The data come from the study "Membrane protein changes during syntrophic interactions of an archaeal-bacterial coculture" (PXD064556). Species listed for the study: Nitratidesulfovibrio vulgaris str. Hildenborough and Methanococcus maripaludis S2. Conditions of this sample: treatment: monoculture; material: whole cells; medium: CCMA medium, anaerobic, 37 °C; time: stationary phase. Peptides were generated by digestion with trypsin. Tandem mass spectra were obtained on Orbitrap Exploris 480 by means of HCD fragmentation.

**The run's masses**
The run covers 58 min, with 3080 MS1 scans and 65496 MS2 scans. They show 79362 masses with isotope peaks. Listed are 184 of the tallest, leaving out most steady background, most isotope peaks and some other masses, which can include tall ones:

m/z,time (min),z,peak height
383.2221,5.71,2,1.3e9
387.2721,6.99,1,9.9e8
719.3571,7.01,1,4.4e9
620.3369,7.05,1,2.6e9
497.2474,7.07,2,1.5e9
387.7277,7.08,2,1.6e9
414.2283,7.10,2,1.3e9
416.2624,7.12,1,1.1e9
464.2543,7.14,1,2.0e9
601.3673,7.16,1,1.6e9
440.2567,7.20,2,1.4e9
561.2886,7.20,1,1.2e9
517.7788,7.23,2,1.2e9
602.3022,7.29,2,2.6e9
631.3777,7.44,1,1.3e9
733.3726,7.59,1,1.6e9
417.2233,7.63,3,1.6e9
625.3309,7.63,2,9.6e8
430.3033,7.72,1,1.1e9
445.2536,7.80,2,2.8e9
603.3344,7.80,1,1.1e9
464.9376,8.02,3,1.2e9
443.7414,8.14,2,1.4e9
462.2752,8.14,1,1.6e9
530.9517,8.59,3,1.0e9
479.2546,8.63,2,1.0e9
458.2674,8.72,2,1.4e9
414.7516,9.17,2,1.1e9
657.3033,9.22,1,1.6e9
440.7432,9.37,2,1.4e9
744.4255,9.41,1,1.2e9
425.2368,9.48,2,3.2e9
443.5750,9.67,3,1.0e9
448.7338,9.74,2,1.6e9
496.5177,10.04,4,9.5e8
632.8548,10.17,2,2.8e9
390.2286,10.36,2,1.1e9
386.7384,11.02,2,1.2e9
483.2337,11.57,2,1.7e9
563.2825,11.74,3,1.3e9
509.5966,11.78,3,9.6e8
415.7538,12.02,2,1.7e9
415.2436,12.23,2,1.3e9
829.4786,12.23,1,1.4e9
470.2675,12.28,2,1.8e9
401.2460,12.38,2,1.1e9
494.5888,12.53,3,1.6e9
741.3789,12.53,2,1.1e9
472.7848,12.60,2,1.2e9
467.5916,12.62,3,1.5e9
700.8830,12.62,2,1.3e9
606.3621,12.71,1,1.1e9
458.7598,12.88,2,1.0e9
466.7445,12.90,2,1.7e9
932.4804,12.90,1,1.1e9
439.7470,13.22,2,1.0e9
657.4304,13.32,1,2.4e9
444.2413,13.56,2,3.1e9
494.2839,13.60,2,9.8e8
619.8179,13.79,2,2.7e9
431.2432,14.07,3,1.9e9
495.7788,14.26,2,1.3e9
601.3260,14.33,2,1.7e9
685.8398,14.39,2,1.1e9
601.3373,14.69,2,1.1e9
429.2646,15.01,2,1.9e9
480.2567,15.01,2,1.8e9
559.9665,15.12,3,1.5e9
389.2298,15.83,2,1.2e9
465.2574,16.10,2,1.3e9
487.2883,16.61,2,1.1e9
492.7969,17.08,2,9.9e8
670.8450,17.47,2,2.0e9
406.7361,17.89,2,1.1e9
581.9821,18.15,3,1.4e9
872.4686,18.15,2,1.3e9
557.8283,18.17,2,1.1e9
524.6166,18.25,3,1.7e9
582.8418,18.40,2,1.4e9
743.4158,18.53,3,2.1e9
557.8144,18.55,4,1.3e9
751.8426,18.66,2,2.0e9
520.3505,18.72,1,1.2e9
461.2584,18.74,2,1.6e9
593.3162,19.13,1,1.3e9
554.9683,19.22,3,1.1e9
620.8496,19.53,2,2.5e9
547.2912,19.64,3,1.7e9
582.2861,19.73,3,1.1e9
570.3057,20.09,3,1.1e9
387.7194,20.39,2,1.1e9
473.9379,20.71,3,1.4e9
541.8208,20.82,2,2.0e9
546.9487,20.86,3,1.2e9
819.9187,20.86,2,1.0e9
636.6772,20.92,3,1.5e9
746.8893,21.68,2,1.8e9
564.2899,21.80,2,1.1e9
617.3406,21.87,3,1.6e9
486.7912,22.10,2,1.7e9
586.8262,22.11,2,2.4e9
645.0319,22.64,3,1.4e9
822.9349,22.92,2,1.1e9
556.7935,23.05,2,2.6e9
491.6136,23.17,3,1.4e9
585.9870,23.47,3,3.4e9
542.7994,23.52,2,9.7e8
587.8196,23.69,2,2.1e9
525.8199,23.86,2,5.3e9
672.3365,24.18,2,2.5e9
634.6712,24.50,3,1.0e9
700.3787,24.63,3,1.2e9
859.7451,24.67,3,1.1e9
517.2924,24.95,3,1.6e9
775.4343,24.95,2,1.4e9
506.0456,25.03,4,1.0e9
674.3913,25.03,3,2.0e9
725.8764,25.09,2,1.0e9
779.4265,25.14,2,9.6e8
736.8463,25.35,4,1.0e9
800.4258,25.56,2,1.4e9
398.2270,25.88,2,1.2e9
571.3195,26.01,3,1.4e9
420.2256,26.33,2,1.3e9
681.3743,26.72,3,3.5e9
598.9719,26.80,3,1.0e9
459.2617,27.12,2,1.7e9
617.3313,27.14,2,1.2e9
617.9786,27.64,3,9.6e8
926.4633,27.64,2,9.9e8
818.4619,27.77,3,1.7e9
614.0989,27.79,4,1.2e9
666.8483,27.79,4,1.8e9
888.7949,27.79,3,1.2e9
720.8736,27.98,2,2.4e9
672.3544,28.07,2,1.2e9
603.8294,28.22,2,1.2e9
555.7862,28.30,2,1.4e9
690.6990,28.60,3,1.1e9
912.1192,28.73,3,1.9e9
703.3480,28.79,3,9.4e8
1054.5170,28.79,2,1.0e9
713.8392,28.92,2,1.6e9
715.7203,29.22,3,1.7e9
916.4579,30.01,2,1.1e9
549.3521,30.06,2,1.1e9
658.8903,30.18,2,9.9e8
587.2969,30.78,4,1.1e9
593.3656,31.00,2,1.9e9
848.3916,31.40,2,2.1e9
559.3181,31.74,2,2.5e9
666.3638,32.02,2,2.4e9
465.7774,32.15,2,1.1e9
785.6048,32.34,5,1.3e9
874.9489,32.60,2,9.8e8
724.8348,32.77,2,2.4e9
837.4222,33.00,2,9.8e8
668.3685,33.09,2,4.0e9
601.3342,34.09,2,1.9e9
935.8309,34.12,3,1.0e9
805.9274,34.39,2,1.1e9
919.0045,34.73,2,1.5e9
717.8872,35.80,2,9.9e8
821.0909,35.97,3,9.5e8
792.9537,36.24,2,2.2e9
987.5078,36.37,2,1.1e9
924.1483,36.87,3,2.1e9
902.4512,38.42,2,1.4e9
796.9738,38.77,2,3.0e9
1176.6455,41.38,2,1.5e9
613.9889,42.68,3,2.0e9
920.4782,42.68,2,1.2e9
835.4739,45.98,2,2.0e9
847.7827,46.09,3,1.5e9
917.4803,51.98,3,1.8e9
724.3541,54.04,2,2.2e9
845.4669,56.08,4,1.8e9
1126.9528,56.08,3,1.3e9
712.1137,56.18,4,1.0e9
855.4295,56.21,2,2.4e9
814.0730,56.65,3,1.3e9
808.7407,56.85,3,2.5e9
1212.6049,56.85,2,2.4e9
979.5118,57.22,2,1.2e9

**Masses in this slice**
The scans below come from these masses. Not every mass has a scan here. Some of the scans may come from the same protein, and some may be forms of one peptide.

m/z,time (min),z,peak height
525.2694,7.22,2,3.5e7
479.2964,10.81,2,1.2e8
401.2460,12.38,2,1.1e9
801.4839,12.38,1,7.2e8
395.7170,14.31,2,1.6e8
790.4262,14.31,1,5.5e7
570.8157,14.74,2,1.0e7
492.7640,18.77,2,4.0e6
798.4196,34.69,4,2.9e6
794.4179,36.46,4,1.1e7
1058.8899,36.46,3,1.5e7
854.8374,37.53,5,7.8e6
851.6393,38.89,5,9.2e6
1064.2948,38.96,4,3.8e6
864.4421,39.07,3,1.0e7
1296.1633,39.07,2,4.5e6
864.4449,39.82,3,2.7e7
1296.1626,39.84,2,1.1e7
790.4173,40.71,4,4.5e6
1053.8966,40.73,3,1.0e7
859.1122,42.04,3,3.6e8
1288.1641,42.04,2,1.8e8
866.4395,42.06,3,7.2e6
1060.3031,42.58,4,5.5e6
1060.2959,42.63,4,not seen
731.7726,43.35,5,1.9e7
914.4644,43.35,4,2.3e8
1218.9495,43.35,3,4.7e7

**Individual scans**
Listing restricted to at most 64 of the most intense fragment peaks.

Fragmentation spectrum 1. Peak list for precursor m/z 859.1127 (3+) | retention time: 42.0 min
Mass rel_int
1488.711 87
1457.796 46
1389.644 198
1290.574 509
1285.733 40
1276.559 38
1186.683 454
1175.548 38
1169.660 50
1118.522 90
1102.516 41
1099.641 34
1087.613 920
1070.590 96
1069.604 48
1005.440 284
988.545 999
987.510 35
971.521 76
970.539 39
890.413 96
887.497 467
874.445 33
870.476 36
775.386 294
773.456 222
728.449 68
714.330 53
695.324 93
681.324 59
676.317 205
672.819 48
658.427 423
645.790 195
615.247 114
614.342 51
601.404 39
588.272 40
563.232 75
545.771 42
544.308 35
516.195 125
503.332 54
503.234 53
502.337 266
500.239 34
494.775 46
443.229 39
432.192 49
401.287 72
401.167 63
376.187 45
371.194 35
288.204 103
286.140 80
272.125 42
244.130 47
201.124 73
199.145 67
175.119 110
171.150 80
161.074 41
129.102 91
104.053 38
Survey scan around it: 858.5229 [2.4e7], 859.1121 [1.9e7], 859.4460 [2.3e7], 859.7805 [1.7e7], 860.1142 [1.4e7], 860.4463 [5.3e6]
Assignment: GMDKMLVDDLGDVVVTNDGVTILR
Match confidence: 99%
Source protein: Thermosome subunit (groL, A0A2L1CBG1)
Marked peaks: Imm-M (104.053) | a2 (161.074) | internal VV-CO (171.150) | y1 (175.119) | internal VV (199.145) | internal VT (201.124) | internal DK (244.130) | internal GDV (272.125) | internal DLG (286.140) | y2 (288.204) | internal GDVV (371.194) | internal DDLG (401.167) | y3 (401.287) | b4 (432.192) | y9²⁺ (494.775) | y4 (502.337) | y10²⁺ (544.308) | b5 (563.232) | b11²⁺ (588.272) | y5 (601.404) | b12²⁺ (645.790) | y6 (658.427) | b6 (676.317) | b13²⁺ (695.324) | y7 (773.456) | b7 (775.386) | y8-NH3 (870.476) | y8 (887.497) | b8 (890.413) | y9-H2O (970.539) | y9-NH3 (971.521) | y9 (988.545) | b9 (1005.440) | y10-H2O (1069.604) | y10-NH3 (1070.590) | y10 (1087.613) | b10 (1118.522) | y11-NH3 (1169.660) | b11 (1175.548) | y11 (1186.683) | b12 (1290.574) | b13 (1389.644) | y14 (1457.796) | b14 (1488.711)

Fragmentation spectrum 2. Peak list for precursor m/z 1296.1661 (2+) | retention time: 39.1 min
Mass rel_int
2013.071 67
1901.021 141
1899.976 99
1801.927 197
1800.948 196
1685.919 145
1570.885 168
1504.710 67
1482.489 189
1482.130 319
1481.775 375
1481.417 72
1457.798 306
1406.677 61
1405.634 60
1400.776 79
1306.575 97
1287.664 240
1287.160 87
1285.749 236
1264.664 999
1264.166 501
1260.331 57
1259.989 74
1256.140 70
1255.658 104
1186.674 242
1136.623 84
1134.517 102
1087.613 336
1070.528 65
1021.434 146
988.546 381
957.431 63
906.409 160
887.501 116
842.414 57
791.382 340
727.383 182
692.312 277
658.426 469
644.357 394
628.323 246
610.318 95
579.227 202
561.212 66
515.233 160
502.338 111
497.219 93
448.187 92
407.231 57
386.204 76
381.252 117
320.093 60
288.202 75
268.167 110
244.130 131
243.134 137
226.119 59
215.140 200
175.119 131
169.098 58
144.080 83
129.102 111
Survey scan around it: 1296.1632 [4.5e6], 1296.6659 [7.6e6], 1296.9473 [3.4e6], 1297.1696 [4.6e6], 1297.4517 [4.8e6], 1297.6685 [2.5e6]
Against scan 1, this peptide measures about 16.00 Da heavier. The peaks in common include that scan's y2, y4, y6, y8, y9, y10, y11 and y14. Shifted by that mass: scan 1's b4 to 448.187, b5 to 579.227, b6 to 692.312, b7 to 791.382, b8 to 906.409.
Assignment: GM(ox)DKMLVDDLGDVVVTNDGVTILR
Match confidence: 99%
Source protein: Thermosome subunit (groL, A0A2L1CBG1)
Marked peaks: y1 (175.119) | internal TI (215.140) | internal DK (244.130) | y2 (288.202) | b3 (320.093) | b4 (448.187) | y4 (502.338) | b5-CH4SO (515.233) | b5-H2O (561.212) | b5 (579.227) | y6 (658.426) | b6 (692.312) | b7-CH4SO (727.383) | b7 (791.382) | b8-CH4SO (842.414) | y8 (887.501) | b8 (906.409) | b9-CH4SO (957.431) | y9 (988.546) | b9 (1021.434) | b10-CH4SO (1070.528) | y10 (1087.613) | b10 (1134.517) | y21²⁺ (1136.623) | y11 (1186.674) | prec-CH4SO²⁺ (1264.166) | prec-CH4SO²⁺+i (1264.664) | y12 (1285.749) | prec-H2O²⁺ (1287.160) | prec-NH3²⁺ (1287.664) | b12 (1306.575) | y13 (1400.776) | b13 (1405.634) | y14 (1457.798) | b14 (1504.710) | y15 (1570.885) | y16 (1685.919) | y17 (1800.948) | y19 (2013.071)

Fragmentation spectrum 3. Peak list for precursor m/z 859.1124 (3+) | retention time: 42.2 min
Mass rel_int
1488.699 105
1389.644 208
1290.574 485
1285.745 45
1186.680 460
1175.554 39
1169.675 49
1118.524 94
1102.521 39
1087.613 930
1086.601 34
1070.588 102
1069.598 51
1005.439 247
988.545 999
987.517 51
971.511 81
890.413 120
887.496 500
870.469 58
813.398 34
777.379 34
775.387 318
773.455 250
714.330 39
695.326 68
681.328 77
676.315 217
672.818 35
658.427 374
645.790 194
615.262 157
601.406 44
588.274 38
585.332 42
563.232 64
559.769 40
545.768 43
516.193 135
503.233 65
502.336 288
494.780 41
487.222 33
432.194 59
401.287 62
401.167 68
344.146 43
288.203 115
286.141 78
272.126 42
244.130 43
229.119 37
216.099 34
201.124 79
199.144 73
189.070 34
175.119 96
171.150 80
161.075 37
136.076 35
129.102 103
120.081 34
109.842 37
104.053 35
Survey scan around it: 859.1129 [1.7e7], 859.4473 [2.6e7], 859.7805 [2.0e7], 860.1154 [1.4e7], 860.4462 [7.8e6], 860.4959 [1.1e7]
Same precursor as scan 1 and at about the same time. The peaks in common include that scan's y5, y6, y7, y8, y9, y9²⁺, y10 and y11.
Assignment: GMDKMLVDDLGDVVVTNDGVTILR
Match confidence: 99%
Source protein: Thermosome subunit (groL, A0A2L1CBG1)
Marked peaks: Imm-M (104.053) | a2 (161.075) | internal VV-CO (171.150) | y1 (175.119) | b2 (189.070) | internal VV (199.144) | internal VT (201.124) | internal TN (216.099) | internal DL (229.119) | internal DK (244.130) | internal GDV (272.126) | internal DLG (286.141) | y2 (288.203) | internal DDL (344.146) | internal DDLG (401.167) | y3 (401.287) | b4 (432.194) | y9²⁺ (494.780) | y4 (502.336) | b10²⁺ (559.769) | b5 (563.232) | y11-NH3²⁺ (585.332) | b11²⁺ (588.274) | y5 (601.406) | b12²⁺ (645.790) | y6 (658.427) | b6 (676.315) | b13²⁺ (695.326) | y7 (773.455) | b7 (775.387) | y8-NH3 (870.469) | y8 (887.496) | b8 (890.413) | y9-NH3 (971.511) | y9 (988.545) | b9 (1005.439) | y10-H2O (1069.598) | y10-NH3 (1070.588) | y10 (1087.613) | b10 (1118.524) | b11 (1175.554) | y11 (1186.680) | y12 (1285.745) | b12 (1290.574) | b13 (1389.644) | b14 (1488.699)

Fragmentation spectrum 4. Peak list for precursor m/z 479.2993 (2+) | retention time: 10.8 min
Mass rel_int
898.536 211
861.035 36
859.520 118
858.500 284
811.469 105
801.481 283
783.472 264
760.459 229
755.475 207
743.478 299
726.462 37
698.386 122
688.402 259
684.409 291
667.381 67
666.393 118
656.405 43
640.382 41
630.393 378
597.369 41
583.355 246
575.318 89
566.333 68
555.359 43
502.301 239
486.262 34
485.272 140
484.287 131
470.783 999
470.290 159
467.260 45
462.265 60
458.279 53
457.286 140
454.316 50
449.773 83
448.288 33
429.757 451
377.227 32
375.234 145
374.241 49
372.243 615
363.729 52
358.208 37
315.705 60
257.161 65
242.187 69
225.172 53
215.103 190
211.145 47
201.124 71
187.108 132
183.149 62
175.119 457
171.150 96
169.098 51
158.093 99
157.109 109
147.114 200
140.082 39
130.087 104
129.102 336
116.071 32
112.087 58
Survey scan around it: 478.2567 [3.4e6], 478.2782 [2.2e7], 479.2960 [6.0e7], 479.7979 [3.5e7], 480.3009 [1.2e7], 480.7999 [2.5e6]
Assignment: RIIAETVR
Match confidence: 99%
Source protein: Thermosome subunit (groL, A0A2L1CBG1)
Marked peaks: Imm-R-NH3 (112.087) | y1-H2O (157.109) | y1-NH3 (158.093) | y1 (175.119) | y2-NH3 (257.161) | y3-NH3 (358.208) | y3 (375.234) | b4 (454.316) | prec-H2O²⁺ (470.290) | prec-NH3²⁺ (470.783) | y4-H2O (486.262) | a5 (555.359) | b5-NH3 (566.333) | y5 (575.318) | b5 (583.355) | b6-H2O (666.393) | b6-NH3 (667.381) | b6 (684.409) | y6 (688.402) | a7 (755.475) | b7 (783.472) | y7 (801.481)

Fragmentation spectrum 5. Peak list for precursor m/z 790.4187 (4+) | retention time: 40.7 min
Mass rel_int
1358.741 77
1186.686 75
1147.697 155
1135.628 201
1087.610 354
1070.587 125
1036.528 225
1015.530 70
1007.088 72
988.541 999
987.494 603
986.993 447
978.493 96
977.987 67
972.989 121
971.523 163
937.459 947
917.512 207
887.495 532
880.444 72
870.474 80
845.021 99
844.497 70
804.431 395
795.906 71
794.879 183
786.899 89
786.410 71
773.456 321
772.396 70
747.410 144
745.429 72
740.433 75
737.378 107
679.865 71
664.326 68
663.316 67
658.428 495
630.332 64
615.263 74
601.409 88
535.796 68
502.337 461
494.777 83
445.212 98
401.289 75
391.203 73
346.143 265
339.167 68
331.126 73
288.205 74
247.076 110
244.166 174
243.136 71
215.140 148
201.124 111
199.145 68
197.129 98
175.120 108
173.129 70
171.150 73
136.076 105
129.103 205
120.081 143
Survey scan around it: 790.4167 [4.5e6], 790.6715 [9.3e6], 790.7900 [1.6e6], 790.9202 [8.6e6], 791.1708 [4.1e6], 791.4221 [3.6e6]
Compared with scan 1, this peptide measures about 583.33 Da heavier. Recurring here: scan 1's y5, y6, y7, y8, y9, y9²⁺, y10 and y11. Moved by the same mass, divided by the ion's charge: that scan's b4 to 1015.530 (b10 here), b12²⁺ to 937.459 (b18²⁺ here), b13²⁺ to 986.993 (b19²⁺ here).
Assignment: STLGPKGMDKMLVDDLGDVVVTNDGVTILR
Match confidence: 99%
Source protein: Thermosome subunit (groL, A0A2L1CBG1)
Marked peaks: internal VV-CO (171.150) | internal VT-CO (173.129) | y1 (175.120) | internal TL-H2O (197.129) | internal VV (199.145) | internal VT (201.124) | internal TL (215.140) | internal MD (247.076) | y2 (288.205) | internal TND (331.126) | y3 (401.289) | y9²⁺ (494.777) | y4 (502.337) | y10-NH3²⁺ (535.796) | y5 (601.409) | b12²⁺ (630.332) | y6 (658.428) | b13²⁺ (679.865) | b14²⁺ (737.378) | y7 (773.456) | y8-NH3 (870.474) | y8 (887.495) | b18²⁺ (937.459) | y9-NH3 (971.523) | b19-H2O²⁺ (977.987) | b19-H2O²⁺+i (978.493) | b19²⁺ (986.993) | b19²⁺+i (987.494) | y9 (988.541) | b10 (1015.530) | b20²⁺ (1036.528) | y10-NH3 (1070.587) | y10 (1087.610) | y11 (1186.686)

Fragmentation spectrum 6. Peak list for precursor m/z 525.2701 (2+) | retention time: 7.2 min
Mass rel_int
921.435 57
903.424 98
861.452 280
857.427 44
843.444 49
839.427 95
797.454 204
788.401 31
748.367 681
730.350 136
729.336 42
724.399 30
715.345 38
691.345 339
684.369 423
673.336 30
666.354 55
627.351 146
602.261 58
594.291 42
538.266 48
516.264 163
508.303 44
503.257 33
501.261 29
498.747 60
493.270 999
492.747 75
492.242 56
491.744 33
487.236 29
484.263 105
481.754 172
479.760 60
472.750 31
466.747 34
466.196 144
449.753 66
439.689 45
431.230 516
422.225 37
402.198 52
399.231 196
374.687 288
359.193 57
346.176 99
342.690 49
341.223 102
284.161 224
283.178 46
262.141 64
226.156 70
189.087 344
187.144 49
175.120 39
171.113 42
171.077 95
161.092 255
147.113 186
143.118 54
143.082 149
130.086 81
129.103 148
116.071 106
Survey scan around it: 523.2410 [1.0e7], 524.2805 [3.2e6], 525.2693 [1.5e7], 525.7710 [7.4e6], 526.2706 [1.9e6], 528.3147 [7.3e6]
Assignment: STLGPKGM(ox)DK
Match confidence: 99%
Source protein: Thermosome subunit (groL, A0A2L1CBG1)
Marked peaks: y1-H2O (129.103) | y1-NH3 (130.086) | internal LG-CO (143.118) | y1 (147.113) | a2 (161.092) | b2-H2O (171.077) | internal LG (171.113) | b2 (189.087) | internal PK (226.156) | y2 (262.141) | internal GPK (283.178) | b3-H2O (284.161) | y7-CH4SO²⁺ (342.690) | y6²⁺ (346.176) | b4 (359.193) | y7²⁺ (374.687) | y8-CH4SO²⁺ (399.231) | y4-CH4SO (402.198) | y8-H2O²⁺ (422.225) | y8²⁺ (431.230) | y9-CH4SO²⁺ (449.753) | y4 (466.196) | y9-H2O²⁺ (472.750) | y9²⁺ (481.754) | prec-CH4SO²⁺ (493.270) | prec-H2O²⁺ (516.264) | y5 (594.291) | y6-H2O (673.336) | y7-CH4SO (684.369) | y6 (691.345) | b8-CH4SO (724.399) | y7-H2O (730.350) | y7 (748.367) | b8 (788.401) | y8-CH4SO (797.454) | b9-CH4SO (839.427) | y8-H2O (843.444) | y8 (861.452) | b9 (903.424)

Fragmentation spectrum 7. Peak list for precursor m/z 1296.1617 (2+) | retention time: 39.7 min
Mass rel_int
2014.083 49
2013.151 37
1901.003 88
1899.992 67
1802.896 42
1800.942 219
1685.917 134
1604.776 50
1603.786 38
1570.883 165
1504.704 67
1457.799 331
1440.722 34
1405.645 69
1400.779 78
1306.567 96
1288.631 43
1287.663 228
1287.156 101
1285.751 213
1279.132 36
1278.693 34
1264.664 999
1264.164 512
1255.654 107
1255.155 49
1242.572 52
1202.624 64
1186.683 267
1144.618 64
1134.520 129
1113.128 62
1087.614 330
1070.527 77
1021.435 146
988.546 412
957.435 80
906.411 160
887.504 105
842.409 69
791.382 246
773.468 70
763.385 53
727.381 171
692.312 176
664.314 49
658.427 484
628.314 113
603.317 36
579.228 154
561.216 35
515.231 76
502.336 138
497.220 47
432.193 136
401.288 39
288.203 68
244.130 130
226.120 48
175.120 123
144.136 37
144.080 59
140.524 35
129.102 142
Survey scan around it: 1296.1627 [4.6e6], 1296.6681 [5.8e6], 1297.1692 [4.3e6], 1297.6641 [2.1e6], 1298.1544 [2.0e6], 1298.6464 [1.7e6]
Same precursor as scan 2. A modification may sit on another residue here, which would move the fragments between the two sites. Recurring here: that scan's y10, y11, y12, y13, y14, y15, y16 and y17.
Assignment: GMDKM(ox)LVDDLGDVVVTNDGVTILR
Match confidence: 99%
Source protein: Thermosome subunit (groL, A0A2L1CBG1)
Marked peaks: y1 (175.120) | internal DK (244.130) | y2 (288.203) | y3 (401.288) | b4 (432.193) | y4 (502.336) | b5-CH4SO (515.231) | b5-H2O (561.216) | b5 (579.228) | b6-CH4SO (628.314) | y6 (658.427) | a6 (664.314) | b6 (692.312) | b7-CH4SO (727.381) | a7 (763.385) | b7 (791.382) | b8-CH4SO (842.409) | y8 (887.504) | b8 (906.411) | b9-CH4SO (957.435) | y9 (988.546) | b9 (1021.435) | b10-CH4SO (1070.527) | y10 (1087.614) | b10 (1134.520) | y21²⁺ (1144.618) | y11 (1186.683) | b12-CH4SO (1242.572) | prec-CH4SO²⁺ (1264.164) | prec-CH4SO²⁺+i (1264.664) | y12 (1285.751) | prec-H2O²⁺ (1287.156) | prec-H2O²⁺+i (1287.663) | b12 (1306.567) | y13 (1400.779) | b13 (1405.645) | y14 (1457.799) | b14 (1504.704) | y15 (1570.883) | b15 (1603.786) | b15+i (1604.776) | y16 (1685.917) | y17 (1800.942) | y18 (1899.992) | y18+i (1901.003)

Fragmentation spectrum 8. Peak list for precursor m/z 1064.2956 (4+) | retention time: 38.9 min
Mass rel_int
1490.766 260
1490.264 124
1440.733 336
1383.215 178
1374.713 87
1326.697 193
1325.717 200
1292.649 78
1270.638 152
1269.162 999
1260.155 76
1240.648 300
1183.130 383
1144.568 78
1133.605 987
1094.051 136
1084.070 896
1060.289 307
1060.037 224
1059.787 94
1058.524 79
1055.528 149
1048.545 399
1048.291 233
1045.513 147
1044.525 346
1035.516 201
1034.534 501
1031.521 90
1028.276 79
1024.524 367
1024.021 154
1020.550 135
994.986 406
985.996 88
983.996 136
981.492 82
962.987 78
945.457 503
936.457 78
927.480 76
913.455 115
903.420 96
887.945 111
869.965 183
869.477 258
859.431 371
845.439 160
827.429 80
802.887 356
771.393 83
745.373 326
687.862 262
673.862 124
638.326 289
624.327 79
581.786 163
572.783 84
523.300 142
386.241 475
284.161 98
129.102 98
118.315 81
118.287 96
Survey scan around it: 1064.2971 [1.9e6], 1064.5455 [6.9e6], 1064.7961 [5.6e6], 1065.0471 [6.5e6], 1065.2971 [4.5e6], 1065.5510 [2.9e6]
Assignment: STLGPKGM(ox)DKMLVDDLGDVVVTNDGVTILREMSVEHPAAK
Match confidence: 85%
Source protein: Thermosome subunit (groL, A0A2L1CBG1)
Marked peaks: y1-H2O (129.102) | b3-H2O (284.161) | y4 (386.241) | y5 (523.300) | b11-H2O²⁺ (572.783) | b11²⁺ (581.786) | b7-NH3 (624.327) | b12²⁺ (638.326) | b13²⁺ (687.862) | b14²⁺ (745.373) | b15²⁺ (802.887) | y23³⁺ (827.429) | b16²⁺ (859.431) | y16²⁺ (869.477) | b17²⁺ (887.945) | b9 (903.420) | b18-H2O²⁺ (936.457) | b18²⁺ (945.457) | y18²⁺ (983.996) | b19-H2O²⁺ (985.996) | b19²⁺ (994.986) | b10 (1031.521) | y19²⁺ (1034.534) | b20-H2O²⁺ (1035.516) | b20²⁺ (1044.525) | prec-CH4SO⁴⁺ (1048.291) | prec-CH4SO⁴⁺+i (1048.545) | prec-H2O⁴⁺ (1059.787) | prec-NH3⁴⁺ (1060.037) | prec-NH3⁴⁺+i (1060.289) | y20²⁺ (1084.070) | b21²⁺ (1094.051) | y21²⁺ (1133.605) | b22²⁺ (1144.568) | y22²⁺ (1183.130) | y23²⁺ (1240.648) | y24-H2O²⁺ (1260.155) | y24²⁺ (1269.162) | y25²⁺ (1325.717) | b13 (1374.713) | y26²⁺ (1383.215) | y27²⁺ (1440.733) | y28²⁺ (1490.264) | y28²⁺+i (1490.766)

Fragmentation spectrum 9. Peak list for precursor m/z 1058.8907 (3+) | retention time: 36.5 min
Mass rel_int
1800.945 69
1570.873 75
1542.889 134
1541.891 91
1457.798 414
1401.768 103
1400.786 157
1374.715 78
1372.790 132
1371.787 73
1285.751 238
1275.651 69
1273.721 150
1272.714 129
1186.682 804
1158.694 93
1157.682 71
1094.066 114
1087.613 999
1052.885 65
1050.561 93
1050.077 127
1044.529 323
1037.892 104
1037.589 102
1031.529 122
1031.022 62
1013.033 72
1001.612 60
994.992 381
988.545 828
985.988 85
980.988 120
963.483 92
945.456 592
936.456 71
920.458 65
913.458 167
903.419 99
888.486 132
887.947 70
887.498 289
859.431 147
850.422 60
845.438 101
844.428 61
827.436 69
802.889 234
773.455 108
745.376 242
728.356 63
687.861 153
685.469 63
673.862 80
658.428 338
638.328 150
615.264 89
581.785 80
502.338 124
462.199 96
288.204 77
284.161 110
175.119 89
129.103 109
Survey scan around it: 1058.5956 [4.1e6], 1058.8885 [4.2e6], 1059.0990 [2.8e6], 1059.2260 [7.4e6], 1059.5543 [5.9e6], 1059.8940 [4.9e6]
Compared with scan 5, the neutral mass is about 16.00 Da heavier. The peaks in common include scan 5's y2, y4, y6, y7, y8, y9, y10 and y11. Moved by the same mass, divided by the ion's charge: scan 5's b10 to 1031.529, b12²⁺ to 638.328, b13²⁺ to 687.861, b14²⁺ to 745.376, b18²⁺ to 945.456.
Assignment: STLGPKGM(ox)DKMLVDDLGDVVVTNDGVTILR
Match confidence: 98%
Source protein: Thermosome subunit (groL, A0A2L1CBG1)
Marked peaks: y1 (175.119) | b3-H2O (284.161) | y2 (288.204) | y4 (502.338) | b11²⁺ (581.785) | b12²⁺ (638.328) | y6 (658.428) | b13²⁺ (687.861) | b14²⁺ (745.376) | y7 (773.455) | b15²⁺ (802.889) | b16-H2O²⁺ (850.422) | b16²⁺ (859.431) | y8 (887.498) | b17²⁺ (887.947) | b9 (903.419) | b18-H2O²⁺ (936.456) | b18²⁺ (945.456) | b19-H2O²⁺ (985.988) | y9 (988.545) | b19²⁺ (994.992) | b10 (1031.529) | b20²⁺ (1044.529) | prec-H2O³⁺ (1052.885) | y10 (1087.613) | b21²⁺ (1094.066) | y11 (1186.682) | b12 (1275.651) | y12 (1285.751) | b13 (1374.715) | y13 (1400.786) | y14 (1457.798) | y15 (1570.873) | y17 (1800.945)

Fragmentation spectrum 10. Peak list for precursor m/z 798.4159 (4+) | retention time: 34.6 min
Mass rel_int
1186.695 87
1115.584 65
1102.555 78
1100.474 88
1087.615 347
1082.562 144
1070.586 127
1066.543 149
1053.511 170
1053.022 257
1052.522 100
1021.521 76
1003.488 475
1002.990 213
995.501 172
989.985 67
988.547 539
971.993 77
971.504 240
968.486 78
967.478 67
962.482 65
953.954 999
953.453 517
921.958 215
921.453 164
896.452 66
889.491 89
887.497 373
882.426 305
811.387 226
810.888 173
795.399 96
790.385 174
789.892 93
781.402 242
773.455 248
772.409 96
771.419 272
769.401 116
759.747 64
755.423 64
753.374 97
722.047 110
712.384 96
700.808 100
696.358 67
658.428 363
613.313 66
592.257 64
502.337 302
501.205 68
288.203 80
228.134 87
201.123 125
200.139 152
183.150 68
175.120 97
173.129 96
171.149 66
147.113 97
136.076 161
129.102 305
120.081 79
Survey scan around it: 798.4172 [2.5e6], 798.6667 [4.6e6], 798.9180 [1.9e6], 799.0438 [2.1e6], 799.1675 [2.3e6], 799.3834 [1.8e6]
Compared with scan 9, this peptide measures about 15.98 Da heavier. Recurring here: scan 9's y2, y4, y6, y7, y8, y9, y10 and y11. Moved by the same mass, divided by the ion's charge: that scan's b14²⁺ to 753.374, b15²⁺ to 810.888, b18²⁺ to 953.453, b19²⁺ to 1002.990, b20²⁺ to 1052.522.
Assignment: STLGPKGM(ox)DKM(ox)LVDDLGDVVVTNDGVTILR
Match confidence: 90%
Source protein: Thermosome subunit (groL, A0A2L1CBG1)
Marked peaks: y1 (175.120) | y2 (288.203) | y4 (502.337) | y6 (658.428) | b14²⁺ (753.374) | y7 (773.455) | b15²⁺ (810.888) | b15²⁺+i (811.387) | y8 (887.497) | b18²⁺ (953.453) | b18²⁺+i (953.954) | b28³⁺ (968.486) | y9 (988.547) | b19²⁺ (1002.990) | b19²⁺+i (1003.488) | b20²⁺ (1052.522) | y10-NH3 (1070.586) | y10 (1087.615) | y11 (1186.695)

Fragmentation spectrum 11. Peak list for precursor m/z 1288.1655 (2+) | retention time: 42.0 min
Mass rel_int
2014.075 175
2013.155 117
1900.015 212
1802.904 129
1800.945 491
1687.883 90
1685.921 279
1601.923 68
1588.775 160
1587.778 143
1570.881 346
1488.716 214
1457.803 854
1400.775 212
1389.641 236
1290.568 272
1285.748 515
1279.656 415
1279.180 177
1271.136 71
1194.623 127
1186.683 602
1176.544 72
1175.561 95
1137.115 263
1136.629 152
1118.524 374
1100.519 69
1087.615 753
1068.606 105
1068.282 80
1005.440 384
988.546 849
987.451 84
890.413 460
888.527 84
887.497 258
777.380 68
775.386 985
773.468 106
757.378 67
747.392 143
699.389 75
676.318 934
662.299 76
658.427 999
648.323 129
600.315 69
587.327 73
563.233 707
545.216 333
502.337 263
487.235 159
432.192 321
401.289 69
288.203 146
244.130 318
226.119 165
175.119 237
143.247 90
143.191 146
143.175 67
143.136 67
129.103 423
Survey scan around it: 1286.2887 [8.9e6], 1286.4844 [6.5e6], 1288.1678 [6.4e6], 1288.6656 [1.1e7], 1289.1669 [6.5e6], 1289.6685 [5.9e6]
The same neutral mass as scan 1, at another charge and at about the same time. Shared peaks include that scan's y3, y4, y6, y8, y9, y10, y11 and y14.
Assignment: GMDKMLVDDLGDVVVTNDGVTILR
Match confidence: 99%
Source protein: Thermosome subunit (groL, A0A2L1CBG1)
Marked peaks: y1 (175.119) | internal DK (244.130) | y2 (288.203) | y3 (401.289) | b4 (432.192) | y4 (502.337) | b5-H2O (545.216) | b5 (563.233) | a6 (648.323) | y6 (658.427) | b6 (676.318) | a7 (747.392) | b7-H2O (757.378) | b7 (775.386) | y8 (887.497) | b8 (890.413) | y9 (988.546) | b9 (1005.440) | y10 (1087.615) | b10-H2O (1100.519) | b10 (1118.524) | y21²⁺ (1136.629) | y11 (1186.683) | prec-NH3²⁺ (1279.656) | y12 (1285.748) | b12 (1290.568) | b13 (1389.641) | y13 (1400.775) | y14 (1457.803) | b14 (1488.716) | y15 (1570.881) | b15 (1587.778) | b15+i (1588.775) | y16 (1685.921) | y17 (1800.945) | y18 (1900.015)

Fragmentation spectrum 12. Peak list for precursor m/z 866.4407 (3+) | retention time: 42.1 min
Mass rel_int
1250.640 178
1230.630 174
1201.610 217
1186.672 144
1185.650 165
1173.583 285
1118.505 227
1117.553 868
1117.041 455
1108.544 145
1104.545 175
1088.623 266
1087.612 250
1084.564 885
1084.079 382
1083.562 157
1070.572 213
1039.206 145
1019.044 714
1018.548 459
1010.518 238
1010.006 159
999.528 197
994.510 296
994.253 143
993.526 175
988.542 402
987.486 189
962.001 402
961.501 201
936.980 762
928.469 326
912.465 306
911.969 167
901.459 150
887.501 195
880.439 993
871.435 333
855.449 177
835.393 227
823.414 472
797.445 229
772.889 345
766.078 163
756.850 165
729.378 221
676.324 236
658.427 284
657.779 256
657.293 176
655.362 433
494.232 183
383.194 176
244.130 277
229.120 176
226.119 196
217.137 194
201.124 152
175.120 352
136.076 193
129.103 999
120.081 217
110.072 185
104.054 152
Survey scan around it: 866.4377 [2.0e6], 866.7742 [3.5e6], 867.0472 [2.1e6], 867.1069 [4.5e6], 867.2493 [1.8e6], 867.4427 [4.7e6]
Assignment: GMDKMLVDDLGDVVVTNDGVTILR plus a sodium ion in place of a proton (+21.982 Da), site not determined
Match confidence: 40%
Source protein: Thermosome subunit (groL, A0A2L1CBG1), if the peptide is right
Marked peaks: Imm-M (104.054) | y1 (175.120) | y6 (658.427) | b6 (676.324) | y8 (887.501) | y17²⁺ (911.969) | y17²⁺+i (912.465) | y18²⁺ (961.501) | y18²⁺+i (962.001) | y9 (988.542) | y10-NH3 (1070.572) | y20²⁺ (1083.562) | y10 (1087.612) | y10+i (1088.623) | b10 (1118.505) | y11 (1186.672)

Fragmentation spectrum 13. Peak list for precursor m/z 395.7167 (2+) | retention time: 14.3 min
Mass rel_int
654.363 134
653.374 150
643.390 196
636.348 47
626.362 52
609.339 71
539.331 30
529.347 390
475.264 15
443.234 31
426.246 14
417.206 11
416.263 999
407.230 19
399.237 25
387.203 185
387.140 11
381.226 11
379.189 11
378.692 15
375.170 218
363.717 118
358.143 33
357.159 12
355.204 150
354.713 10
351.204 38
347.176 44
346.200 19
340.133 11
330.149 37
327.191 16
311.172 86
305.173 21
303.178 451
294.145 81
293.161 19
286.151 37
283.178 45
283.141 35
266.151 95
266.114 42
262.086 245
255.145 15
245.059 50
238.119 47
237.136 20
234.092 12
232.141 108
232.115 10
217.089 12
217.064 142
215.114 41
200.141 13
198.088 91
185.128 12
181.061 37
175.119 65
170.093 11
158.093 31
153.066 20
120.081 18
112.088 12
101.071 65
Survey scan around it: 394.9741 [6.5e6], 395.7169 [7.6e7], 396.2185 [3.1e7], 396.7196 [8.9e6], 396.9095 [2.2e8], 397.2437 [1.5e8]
Assignment: M(ox)NILAGR
Match confidence: 99%
Source protein: Thermosome subunit (groL, A0A2L1CBG1)
Marked peaks: Imm-R-NH3 (112.088) | y1-NH3 (158.093) | y1 (175.119) | internal LA (185.128) | b2-CH4SO (198.088) | y2-NH3 (215.114) | y2 (232.141) | a2 (234.092) | b2-NH3 (245.059) | b2 (262.086) | y3-NH3 (286.151) | y3 (303.178) | b3-CH4SO (311.172) | a3 (347.176) | b3-H2O (357.159) | b3-NH3 (358.143) | prec-CH4SO²⁺ (363.717) | b3 (375.170) | prec-NH3²⁺ (387.203) | y4-NH3 (399.237) | y4 (416.263) | y5 (529.347) | y6-NH3 (626.362) | y6 (643.390)

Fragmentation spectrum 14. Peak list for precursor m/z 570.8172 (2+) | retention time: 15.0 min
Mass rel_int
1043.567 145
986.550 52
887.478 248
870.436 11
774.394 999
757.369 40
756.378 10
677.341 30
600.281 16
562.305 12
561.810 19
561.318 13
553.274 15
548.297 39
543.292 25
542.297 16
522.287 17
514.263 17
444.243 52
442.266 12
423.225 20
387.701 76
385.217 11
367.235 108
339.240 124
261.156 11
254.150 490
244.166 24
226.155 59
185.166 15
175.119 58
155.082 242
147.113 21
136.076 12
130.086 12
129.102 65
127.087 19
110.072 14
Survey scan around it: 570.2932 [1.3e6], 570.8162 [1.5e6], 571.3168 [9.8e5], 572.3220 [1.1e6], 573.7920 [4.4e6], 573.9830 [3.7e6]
Assignment: PGVLPENMKR
Match confidence: 99%
Source protein: Thermosome subunit (groL, A0A2L1CBG1)
Marked peaks: a2 (127.087) | b2 (155.082) | y1 (175.119) | a3 (226.155) | b3 (254.150) | a4 (339.240) | b4 (367.235) | y6²⁺ (387.701) | y7²⁺ (444.243) | y9²⁺ (522.287) | y4 (548.297) | prec-H2O²⁺ (561.810) | prec-NH3²⁺ (562.305) | internal PENMK (600.281) | y5 (677.341) | y6-H2O (756.378) | y6-NH3 (757.369) | y6 (774.394) | y7 (887.478) | y8 (986.550) | y9 (1043.567)

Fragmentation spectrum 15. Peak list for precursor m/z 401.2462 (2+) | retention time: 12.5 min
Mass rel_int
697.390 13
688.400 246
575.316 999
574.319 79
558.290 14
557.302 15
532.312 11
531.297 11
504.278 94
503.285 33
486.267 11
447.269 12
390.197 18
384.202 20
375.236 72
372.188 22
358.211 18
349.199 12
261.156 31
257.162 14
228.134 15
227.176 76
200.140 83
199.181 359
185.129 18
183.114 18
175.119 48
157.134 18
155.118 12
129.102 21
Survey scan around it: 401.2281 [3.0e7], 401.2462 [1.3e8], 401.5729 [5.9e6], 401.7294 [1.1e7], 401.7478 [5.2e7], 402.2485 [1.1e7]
Relative to scan 4, the neutral mass is about 156.11 Da lighter. Shared peaks include that scan's y1, y3, y5 and y6.
Assignment: IIAETVR
Match confidence: 99%
Source protein: Thermosome subunit (groL, A0A2L1CBG1)
Marked peaks: internal IA-CO (157.134) | y1 (175.119) | internal IA (185.129) | a2 (199.181) | b2 (227.176) | y2-NH3 (257.162) | y3-NH3 (358.211) | y3 (375.236) | y4-H2O (486.267) | y4 (504.278) | y5-H2O (557.302) | y5-NH3 (558.290) | y5 (575.316) | y6 (688.400)

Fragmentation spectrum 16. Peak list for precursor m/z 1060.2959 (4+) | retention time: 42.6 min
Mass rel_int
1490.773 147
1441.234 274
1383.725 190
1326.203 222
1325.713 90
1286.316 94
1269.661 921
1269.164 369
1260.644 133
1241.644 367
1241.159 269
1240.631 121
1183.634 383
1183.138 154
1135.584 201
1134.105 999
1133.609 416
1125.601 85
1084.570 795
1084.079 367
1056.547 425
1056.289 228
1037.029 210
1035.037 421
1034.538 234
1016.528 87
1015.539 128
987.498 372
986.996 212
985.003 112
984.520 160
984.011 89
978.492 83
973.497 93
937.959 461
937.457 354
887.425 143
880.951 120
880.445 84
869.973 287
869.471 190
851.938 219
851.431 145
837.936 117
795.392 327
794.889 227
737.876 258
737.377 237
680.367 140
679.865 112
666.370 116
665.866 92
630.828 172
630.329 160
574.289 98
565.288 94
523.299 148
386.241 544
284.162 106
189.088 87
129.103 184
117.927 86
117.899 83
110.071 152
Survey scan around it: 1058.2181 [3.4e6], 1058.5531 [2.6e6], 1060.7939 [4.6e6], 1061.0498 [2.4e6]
Compared with scan 8, this peptide measures about 16.00 Da lighter. Shared peaks include scan 8's y18²⁺, y19²⁺, y20²⁺, y21²⁺, y22²⁺, y23²⁺, y24²⁺ and y25²⁺. Moved by the same mass, divided by the ion's charge: that scan's b9 to 887.425, b10 to 1015.539, b12²⁺ to 630.329, b13²⁺ to 679.865, b14²⁺ to 737.377.
Assignment: STLGPKGMDKMLVDDLGDVVVTNDGVTILREMSVEHPAAK
Match confidence: 90%
Source protein: Thermosome subunit (groL, A0A2L1CBG1)
Marked peaks: Imm-H (110.071) | y1-H2O (129.103) | b2 (189.088) | b3-H2O (284.162) | y4 (386.241) | y5 (523.299) | b12²⁺ (630.329) | b12²⁺+i (630.828) | b13²⁺ (679.865) | b13²⁺+i (680.367) | b14²⁺ (737.377) | b14²⁺+i (737.876) | b15²⁺ (794.889) | b15²⁺+i (795.392) | b16²⁺ (851.431) | b16²⁺+i (851.938) | y16²⁺ (869.471) | y16²⁺+i (869.973) | b9 (887.425) | b18²⁺ (937.457) | b18²⁺+i (937.959) | b19-NH3²⁺ (978.492) | y18²⁺ (984.011) | y18²⁺+i (984.520) | y37⁴⁺ (985.003) | b19²⁺ (986.996) | b19²⁺+i (987.498) | b10 (1015.539) | y19²⁺ (1034.538) | y19²⁺+i (1035.037) | y20²⁺ (1084.079) | y21²⁺ (1133.609) | y21²⁺+i (1134.105) | y22²⁺ (1183.138) | y22²⁺+i (1183.634) | y23²⁺ (1240.631) | b12-H2O (1241.644) | y24-NH3²⁺ (1260.644) | y24²⁺ (1269.164) | y24²⁺+i (1269.661) | y25²⁺ (1325.713)

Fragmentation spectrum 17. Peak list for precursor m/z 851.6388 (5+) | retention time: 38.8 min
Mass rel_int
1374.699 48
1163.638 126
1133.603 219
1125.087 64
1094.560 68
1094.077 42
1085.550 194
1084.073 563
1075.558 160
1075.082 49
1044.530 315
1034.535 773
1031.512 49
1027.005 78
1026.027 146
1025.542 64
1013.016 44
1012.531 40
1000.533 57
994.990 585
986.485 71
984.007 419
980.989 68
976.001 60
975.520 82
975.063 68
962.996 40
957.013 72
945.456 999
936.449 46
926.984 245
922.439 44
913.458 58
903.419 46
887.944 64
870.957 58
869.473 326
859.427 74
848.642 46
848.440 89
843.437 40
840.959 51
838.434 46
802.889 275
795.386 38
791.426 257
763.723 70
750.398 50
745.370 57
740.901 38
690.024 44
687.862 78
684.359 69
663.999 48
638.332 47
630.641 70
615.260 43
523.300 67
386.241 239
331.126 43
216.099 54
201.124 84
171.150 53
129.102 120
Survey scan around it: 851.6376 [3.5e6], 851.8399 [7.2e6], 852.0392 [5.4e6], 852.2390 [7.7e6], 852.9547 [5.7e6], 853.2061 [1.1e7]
Same neutral mass as scan 8, at another charge and at about the same time. The peaks in common include scan 8's b20²⁺, y4, y5, y16²⁺, y18²⁺, y19²⁺, y20²⁺ and y21²⁺.
Assignment: STLGPKGM(ox)DKMLVDDLGDVVVTNDGVTILREMSVEHPAAK
Match confidence: 90%
Also possible: STLGPKGMDKM(ox)LVDDLGDVVVTNDGVTILREMSVEHPAAK, probability 5%
The fragments leave the site open.
Source protein: Thermosome subunit (groL, A0A2L1CBG1)
Marked peaks (first sequence): y1-H2O (129.102) | y2-NH3 (201.124) | internal TN (216.099) | internal TND (331.126) | y4 (386.241) | y5 (523.300) | b18³⁺ (630.641) | b12²⁺ (638.332) | y12²⁺ (684.359) | b13²⁺ (687.862) | y19³⁺ (690.024) | y13²⁺ (740.901) | b14²⁺ (745.370) | y14²⁺ (791.426) | b15²⁺ (802.889) | y8 (838.434) | y15²⁺ (840.959) | b16²⁺ (859.427) | y16²⁺ (869.473) | b17²⁺ (887.944) | b9 (903.419) | y17²⁺ (926.984) | b18-H2O²⁺ (936.449) | b18²⁺ (945.456) | y18²⁺ (984.007) | b19-NH3²⁺ (986.485) | b19²⁺ (994.990) | y19-NH3²⁺ (1026.027) | b10 (1031.512) | y19²⁺ (1034.535) | b20²⁺ (1044.530) | y20-NH3²⁺ (1075.558) | y20²⁺ (1084.073) | b21-NH3²⁺ (1085.550) | y21-NH3²⁺ (1125.087) | y21²⁺ (1133.603) | b13 (1374.699)

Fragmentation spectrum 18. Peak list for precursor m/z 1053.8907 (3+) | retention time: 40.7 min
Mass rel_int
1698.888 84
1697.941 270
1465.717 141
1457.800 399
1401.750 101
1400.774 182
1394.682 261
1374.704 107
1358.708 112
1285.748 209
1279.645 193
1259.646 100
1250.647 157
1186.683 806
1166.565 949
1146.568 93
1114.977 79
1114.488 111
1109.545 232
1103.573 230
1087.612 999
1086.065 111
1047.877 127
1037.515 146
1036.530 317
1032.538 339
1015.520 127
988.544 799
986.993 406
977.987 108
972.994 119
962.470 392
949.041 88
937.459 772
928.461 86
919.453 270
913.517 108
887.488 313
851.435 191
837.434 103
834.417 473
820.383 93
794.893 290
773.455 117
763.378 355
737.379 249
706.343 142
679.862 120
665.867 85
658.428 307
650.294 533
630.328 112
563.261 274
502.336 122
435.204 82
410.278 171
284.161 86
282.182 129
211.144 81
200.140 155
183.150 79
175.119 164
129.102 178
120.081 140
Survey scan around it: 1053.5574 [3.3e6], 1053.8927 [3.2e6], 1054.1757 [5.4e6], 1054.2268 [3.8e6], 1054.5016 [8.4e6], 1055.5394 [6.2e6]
Assignment: STLGPKGMDKMLVDDLGDVVVTNDGVTILR picked at isotope +1
Match confidence: 99%
Source protein: Thermosome subunit (groL, A0A2L1CBG1)
Marked peaks: y1 (175.119) | b3-H2O (284.161) | y4 (502.336) | b12²⁺ (630.328) | y6 (658.428) | b13²⁺ (679.862) | b14²⁺ (737.379) | y7 (773.455) | b15²⁺ (794.893) | b16²⁺ (851.435) | y8 (887.488) | b18-H2O²⁺ (928.461) | b18²⁺ (937.459) | b19-H2O²⁺ (977.987) | b19²⁺ (986.993) | y9 (988.544) | b10 (1015.520) | b20²⁺ (1036.530) | prec-NH3³⁺ (1047.877) | b21²⁺ (1086.065) | y10 (1087.612) | b11 (1146.568) | y11 (1186.683) | y23-H2O²⁺ (1250.647) | b12 (1259.646) | y12 (1285.748) | b13 (1358.708) | y13 (1400.774) | y14 (1457.800)

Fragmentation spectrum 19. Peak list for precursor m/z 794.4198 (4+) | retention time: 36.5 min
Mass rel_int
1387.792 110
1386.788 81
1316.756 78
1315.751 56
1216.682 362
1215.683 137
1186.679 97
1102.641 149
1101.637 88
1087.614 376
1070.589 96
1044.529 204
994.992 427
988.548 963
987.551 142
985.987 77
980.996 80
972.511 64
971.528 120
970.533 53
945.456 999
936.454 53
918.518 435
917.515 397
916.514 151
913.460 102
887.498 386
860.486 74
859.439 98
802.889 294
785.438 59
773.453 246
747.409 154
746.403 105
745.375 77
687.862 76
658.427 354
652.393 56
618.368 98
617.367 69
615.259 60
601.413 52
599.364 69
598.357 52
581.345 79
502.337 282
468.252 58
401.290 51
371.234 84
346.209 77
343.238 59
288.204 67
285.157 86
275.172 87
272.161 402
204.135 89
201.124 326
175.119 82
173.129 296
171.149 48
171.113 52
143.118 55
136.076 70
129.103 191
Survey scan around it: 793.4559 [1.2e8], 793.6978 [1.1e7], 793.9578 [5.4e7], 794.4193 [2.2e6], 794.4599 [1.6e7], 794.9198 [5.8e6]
The same neutral mass as scan 9, at another charge and at about the same time. A modification may sit on another residue here, which would move the fragments between the two sites. The peaks in common include that scan's y2, y4, y6, y7, y8, y9, y10 and y11.
Assignment: STLGPKGMDKM(ox)LVDDLGDVVVTNDGVTILR
Match confidence: 60%
Also possible: STLGPKGM(ox)DKMLVDDLGDVVVTNDGVTILR, probability 40%
The fragments leave the site open.
Source protein: Thermosome subunit (groL, A0A2L1CBG1)
Marked peaks (first sequence): internal LG-CO (143.118) | internal LG (171.113) | y1 (175.119) | y2 (288.204) | y3 (401.290) | y4 (502.337) | y6 (658.427) | b13²⁺ (687.862) | b14²⁺ (745.375) | y7 (773.453) | b15²⁺ (802.889) | b16²⁺ (859.439) | y8 (887.498) | b18-H2O²⁺ (936.454) | b18²⁺ (945.456) | y9-H2O (970.533) | y9-NH3 (971.528) | b19-H2O²⁺ (985.987) | y9 (988.548) | b19²⁺ (994.992) | b20²⁺ (1044.529) | y10-NH3 (1070.589) | y10 (1087.614) | y11 (1186.679)
Likely co-fragmented peptide: TVAVNLAGIEGTLAAGK, charge 2, m/z 792.95; its peaks: b2 (201.124) | y2 (204.135) | b3 (272.161) | y3 (275.172) | y4 (346.209) | b6 (598.357) | y7 (617.367) | y8 (746.403) | y10 (916.514) | y11 (987.551)

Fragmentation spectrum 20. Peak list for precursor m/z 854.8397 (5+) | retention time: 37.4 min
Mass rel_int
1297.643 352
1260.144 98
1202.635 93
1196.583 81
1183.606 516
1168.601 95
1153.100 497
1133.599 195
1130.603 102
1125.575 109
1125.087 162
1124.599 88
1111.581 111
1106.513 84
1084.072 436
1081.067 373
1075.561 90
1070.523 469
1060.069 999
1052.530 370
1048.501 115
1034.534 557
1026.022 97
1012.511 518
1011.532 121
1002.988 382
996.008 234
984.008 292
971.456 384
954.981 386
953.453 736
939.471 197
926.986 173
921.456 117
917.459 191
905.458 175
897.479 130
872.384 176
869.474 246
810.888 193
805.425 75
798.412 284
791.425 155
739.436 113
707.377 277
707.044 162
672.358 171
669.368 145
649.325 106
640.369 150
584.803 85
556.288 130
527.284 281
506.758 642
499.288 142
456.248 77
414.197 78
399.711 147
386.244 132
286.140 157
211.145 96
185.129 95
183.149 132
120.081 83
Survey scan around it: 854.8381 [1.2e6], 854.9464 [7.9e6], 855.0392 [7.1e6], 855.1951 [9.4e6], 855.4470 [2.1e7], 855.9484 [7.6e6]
Compared with scan 17, this peptide measures about 16.00 Da heavier. Recurring here: that scan's y4, y14²⁺, y16²⁺, y17²⁺, y18²⁺, y19²⁺, y20²⁺ and y21²⁺. Shifted by that mass, divided by the ion's charge: that scan's b15²⁺ to 810.888, b18²⁺ to 953.453, b19²⁺ to 1002.988, b20²⁺ to 1052.530.
Assignment: STLGPKGM(ox)DKM(ox)LVDDLGDVVVTNDGVTILREMSVEHPAAK
Match confidence: 90%
Source protein: Thermosome subunit (groL, A0A2L1CBG1)
Marked peaks: internal DLG (286.140) | y4 (386.244) | b5 (456.248) | y14²⁺ (791.425) | b15²⁺ (810.888) | y16²⁺ (869.474) | y17²⁺ (926.986) | b18²⁺ (953.453) | y18²⁺ (984.008) | b19²⁺ (1002.988) | y19-NH3²⁺ (1026.022) | y19²⁺ (1034.534) | b20²⁺ (1052.530) | y20-NH3²⁺ (1075.561) | y20²⁺ (1084.072) | y21-H2O²⁺ (1124.599) | y21-NH3²⁺ (1125.087) | y21²⁺ (1133.599) | y24-H2O²⁺ (1260.144)
Likely co-fragmented peptide: IGRDGGIEVDVGEPIVVYRETIMGTSPEIEGK, charge 4, m/z 854.69; its peaks: b6 (556.288) | b7 (669.368) | y6 (672.358) | b8 (798.412) | b9 (897.479) | y9 (917.459) | b10 (1012.511) | y10 (1048.501) | b11 (1111.581) | b12 (1168.601) | b13 (1297.643)

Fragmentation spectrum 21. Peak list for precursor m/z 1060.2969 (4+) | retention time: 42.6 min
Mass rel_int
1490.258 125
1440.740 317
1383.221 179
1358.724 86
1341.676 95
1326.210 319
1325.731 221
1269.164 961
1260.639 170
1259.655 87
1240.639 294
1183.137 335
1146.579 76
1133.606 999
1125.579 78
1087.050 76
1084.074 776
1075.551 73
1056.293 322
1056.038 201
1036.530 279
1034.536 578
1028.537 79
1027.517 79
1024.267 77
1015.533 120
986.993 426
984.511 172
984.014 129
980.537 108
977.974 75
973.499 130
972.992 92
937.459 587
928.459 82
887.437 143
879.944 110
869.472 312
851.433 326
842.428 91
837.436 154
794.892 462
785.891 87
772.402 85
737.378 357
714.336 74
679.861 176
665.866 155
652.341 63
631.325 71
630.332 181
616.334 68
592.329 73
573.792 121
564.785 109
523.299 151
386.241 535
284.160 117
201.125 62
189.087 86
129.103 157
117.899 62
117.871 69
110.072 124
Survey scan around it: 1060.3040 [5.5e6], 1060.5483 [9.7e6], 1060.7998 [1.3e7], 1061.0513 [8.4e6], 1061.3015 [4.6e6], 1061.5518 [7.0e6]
Same precursor as scan 16 and at about the same time. Shared peaks include scan 16's y16²⁺, y18²⁺, y19²⁺, y20²⁺, y21²⁺, y22²⁺, y23²⁺ and y24²⁺.
Assignment: STLGPKGMDKMLVDDLGDVVVTNDGVTILREMSVEHPAAK
Match confidence: 99%
Source protein: Thermosome subunit (groL, A0A2L1CBG1)
Marked peaks: Imm-H (110.072) | y1-H2O (129.103) | b2 (189.087) | y2-NH3 (201.125) | b3-H2O (284.160) | y4 (386.241) | y5 (523.299) | b11-H2O²⁺ (564.785) | b11²⁺ (573.792) | b12²⁺ (630.332) | y6 (652.341) | b13²⁺ (679.861) | b14²⁺ (737.378) | b8 (772.402) | b15-H2O²⁺ (785.891) | b15²⁺ (794.892) | b16-H2O²⁺ (842.428) | b16²⁺ (851.433) | y16²⁺ (869.472) | b17²⁺ (879.944) | b9 (887.437) | b18-H2O²⁺ (928.459) | b18²⁺ (937.459) | b19-H2O²⁺ (977.974) | y18²⁺ (984.014) | y18²⁺+i (984.511) | b19²⁺ (986.993) | b10 (1015.533) | b20-H2O²⁺ (1027.517) | y19²⁺ (1034.536) | b20²⁺ (1036.530) | prec-NH3⁴⁺ (1056.038) | prec-NH3⁴⁺+i (1056.293) | y20-NH3²⁺ (1075.551) | y20²⁺ (1084.074) | y21²⁺ (1133.606) | b11 (1146.579) | y22²⁺ (1183.137) | y23²⁺ (1240.639) | b12 (1259.655) | y24-NH3²⁺ (1260.639) | y24²⁺ (1269.164) | b13-NH3 (1341.676) | b13 (1358.724) | y26²⁺ (1383.221) | y27²⁺ (1440.740) | y28²⁺ (1490.258)

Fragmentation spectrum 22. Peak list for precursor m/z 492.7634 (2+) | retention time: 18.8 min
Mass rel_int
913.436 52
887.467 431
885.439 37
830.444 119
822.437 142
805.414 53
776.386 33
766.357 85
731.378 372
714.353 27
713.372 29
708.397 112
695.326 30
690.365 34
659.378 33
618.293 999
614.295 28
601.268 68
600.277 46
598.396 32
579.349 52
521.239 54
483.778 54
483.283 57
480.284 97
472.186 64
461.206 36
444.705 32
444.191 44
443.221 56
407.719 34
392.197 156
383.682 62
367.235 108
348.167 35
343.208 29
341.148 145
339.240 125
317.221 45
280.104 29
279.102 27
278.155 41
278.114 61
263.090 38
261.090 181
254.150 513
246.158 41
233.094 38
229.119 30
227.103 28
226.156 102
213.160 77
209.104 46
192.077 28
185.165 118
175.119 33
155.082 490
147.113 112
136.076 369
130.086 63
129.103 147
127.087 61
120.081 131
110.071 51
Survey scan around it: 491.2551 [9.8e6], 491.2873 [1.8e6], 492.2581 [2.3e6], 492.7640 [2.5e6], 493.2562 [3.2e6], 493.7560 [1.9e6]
Relative to scan 14, this peptide measures about 156.11 Da lighter. Recurring here: that scan's b2, b3 and b4. Moved by the same mass: that scan's y4 to 392.197 (y3 here), y5 to 521.239 (y4 here), y6 to 618.293 (y5 here), y7 to 731.378 (y6 here), y8 to 830.444 (y7 here).
Assignment: PGVLPENMK
Match confidence: 99%
Source protein: Thermosome subunit (groL, A0A2L1CBG1)
Marked peaks: a2 (127.087) | y1-H2O (129.103) | y1-NH3 (130.086) | y1 (147.113) | b2 (155.082) | internal VL-CO (185.165) | internal VL (213.160) | a3 (226.156) | internal PE (227.103) | b3 (254.150) | y2 (278.155) | a4 (339.240) | internal PEN (341.148) | b4 (367.235) | y3 (392.197) | internal PENM (472.186) | y4 (521.239) | y5-H2O (600.277) | y5-NH3 (601.268) | y5 (618.293) | y6-H2O (713.372) | y6-NH3 (714.353) | y6 (731.378) | y7 (830.444) | y8 (887.467)

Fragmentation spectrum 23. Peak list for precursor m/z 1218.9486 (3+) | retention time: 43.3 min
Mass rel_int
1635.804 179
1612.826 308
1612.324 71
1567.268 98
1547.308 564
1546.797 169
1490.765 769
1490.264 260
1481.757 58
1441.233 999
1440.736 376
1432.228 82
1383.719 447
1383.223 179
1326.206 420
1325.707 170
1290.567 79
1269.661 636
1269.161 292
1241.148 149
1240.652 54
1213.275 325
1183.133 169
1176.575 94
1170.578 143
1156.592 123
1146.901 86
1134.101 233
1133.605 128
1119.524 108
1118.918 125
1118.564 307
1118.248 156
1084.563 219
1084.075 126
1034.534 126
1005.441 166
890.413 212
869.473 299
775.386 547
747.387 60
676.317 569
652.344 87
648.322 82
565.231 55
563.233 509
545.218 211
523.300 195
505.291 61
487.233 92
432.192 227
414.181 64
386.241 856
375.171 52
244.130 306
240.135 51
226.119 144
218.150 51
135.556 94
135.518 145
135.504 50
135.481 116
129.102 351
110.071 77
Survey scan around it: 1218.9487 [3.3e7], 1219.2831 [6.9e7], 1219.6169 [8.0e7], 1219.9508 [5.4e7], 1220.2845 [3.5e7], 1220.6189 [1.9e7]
Against scan 16, this peptide measures about 583.33 Da lighter. Shared peaks include that scan's y16²⁺, y19²⁺, y20²⁺, y21²⁺, y22²⁺, y23²⁺, y24²⁺ and y25²⁺.
Assignment: GMDKMLVDDLGDVVVTNDGVTILREMSVEHPAAK
Match confidence: 99%
Source protein: Thermosome subunit (groL, A0A2L1CBG1)
Marked peaks: Imm-H (110.071) | y1-H2O (129.102) | y2 (218.150) | internal PAA (240.135) | internal DK (244.130) | internal MDK (375.171) | y4 (386.241) | b4-H2O (414.181) | b4 (432.192) | y5 (523.300) | b5-H2O (545.218) | b5 (563.233) | a6 (648.322) | y6 (652.344) | b6 (676.317) | a7 (747.387) | b7 (775.386) | y16²⁺ (869.473) | b8 (890.413) | b9 (1005.441) | y19²⁺ (1034.534) | y20²⁺ (1084.075) | y21²⁺ (1133.605) | y21²⁺+i (1134.101) | y22²⁺ (1183.133) | prec-NH3³⁺ (1213.275) | y23²⁺ (1240.652) | y23²⁺+i (1241.148) | y24²⁺ (1269.161) | y24²⁺+i (1269.661) | b12 (1290.567) | y25²⁺ (1325.707) | y25²⁺+i (1326.206) | y26²⁺ (1383.223) | y26²⁺+i (1383.719) | y27²⁺ (1440.736) | y27²⁺+i (1441.233) | y28-NH3²⁺ (1481.757) | y28²⁺ (1490.264) | y28²⁺+i (1490.765) | y29²⁺ (1546.797) | y29²⁺+i (1547.308) | y30²⁺ (1612.324)

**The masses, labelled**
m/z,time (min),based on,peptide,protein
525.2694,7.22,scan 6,STLGPKGM(ox)DK,groL
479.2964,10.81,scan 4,RIIAETVR,groL
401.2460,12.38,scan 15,IIAETVR,groL
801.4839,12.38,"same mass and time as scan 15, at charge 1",IIAETVR,groL
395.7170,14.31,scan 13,M(ox)NILAGR,groL
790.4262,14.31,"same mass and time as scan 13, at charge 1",M(ox)NILAGR,groL
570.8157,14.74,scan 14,PGVLPENMKR,groL
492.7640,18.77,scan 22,PGVLPENMK,groL
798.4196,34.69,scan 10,STLGPKGM(ox)DKM(ox)LVDDLGDVVVTNDGVTILR,groL
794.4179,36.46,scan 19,STLGPKGMDKM(ox)LVDDLGDVVVTNDGVTILR (site uncertain),groL
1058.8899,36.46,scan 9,STLGPKGM(ox)DKMLVDDLGDVVVTNDGVTILR,groL
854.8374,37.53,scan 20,STLGPKGM(ox)DKM(ox)LVDDLGDVVVTNDGVTILREMSVEHPAAK,groL
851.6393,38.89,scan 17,STLGPKGM(ox)DKMLVDDLGDVVVTNDGVTILREMSVEHPAAK (site uncertain),groL
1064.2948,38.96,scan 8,STLGPKGM(ox)DKMLVDDLGDVVVTNDGVTILREMSVEHPAAK,groL
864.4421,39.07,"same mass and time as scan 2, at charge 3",GM(ox)DKMLVDDLGDVVVTNDGVTILR,groL
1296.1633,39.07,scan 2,GM(ox)DKMLVDDLGDVVVTNDGVTILR,groL
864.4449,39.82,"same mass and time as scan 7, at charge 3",GMDKM(ox)LVDDLGDVVVTNDGVTILR,groL
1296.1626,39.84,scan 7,GMDKM(ox)LVDDLGDVVVTNDGVTILR,groL
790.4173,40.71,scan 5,STLGPKGMDKMLVDDLGDVVVTNDGVTILR,groL
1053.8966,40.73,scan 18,STLGPKGMDKMLVDDLGDVVVTNDGVTILR picked at isotope +1,groL
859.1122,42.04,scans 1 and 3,GMDKMLVDDLGDVVVTNDGVTILR,groL
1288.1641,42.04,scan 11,GMDKMLVDDLGDVVVTNDGVTILR,groL
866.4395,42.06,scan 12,"GMDKMLVDDLGDVVVTNDGVTILR, carrying a sodium ion in place of a proton (+21.982 Da) at an undetermined site (only a guess)","groL, if the peptide is right"
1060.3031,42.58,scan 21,STLGPKGMDKMLVDDLGDVVVTNDGVTILREMSVEHPAAK,groL
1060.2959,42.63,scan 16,STLGPKGMDKMLVDDLGDVVVTNDGVTILREMSVEHPAAK,groL
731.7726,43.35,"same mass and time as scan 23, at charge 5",GMDKMLVDDLGDVVVTNDGVTILREMSVEHPAAK,groL
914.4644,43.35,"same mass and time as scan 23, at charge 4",GMDKMLVDDLGDVVVTNDGVTILREMSVEHPAAK,groL
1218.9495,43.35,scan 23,GMDKMLVDDLGDVVVTNDGVTILREMSVEHPAAK,groL

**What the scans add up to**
- Scans 1, 2, 3, 4, 5, 6, 7, 8, 9, 10, 11, 13, 14, 15, 16, 17, 18, 19, 20, 21, 22 and 23: 10 peptides of Thermosome subunit (groL, A0A2L1CBG1). These scans cover residues 5-14 and 23-76 of its 543 residues. Scan 12 may belong here too.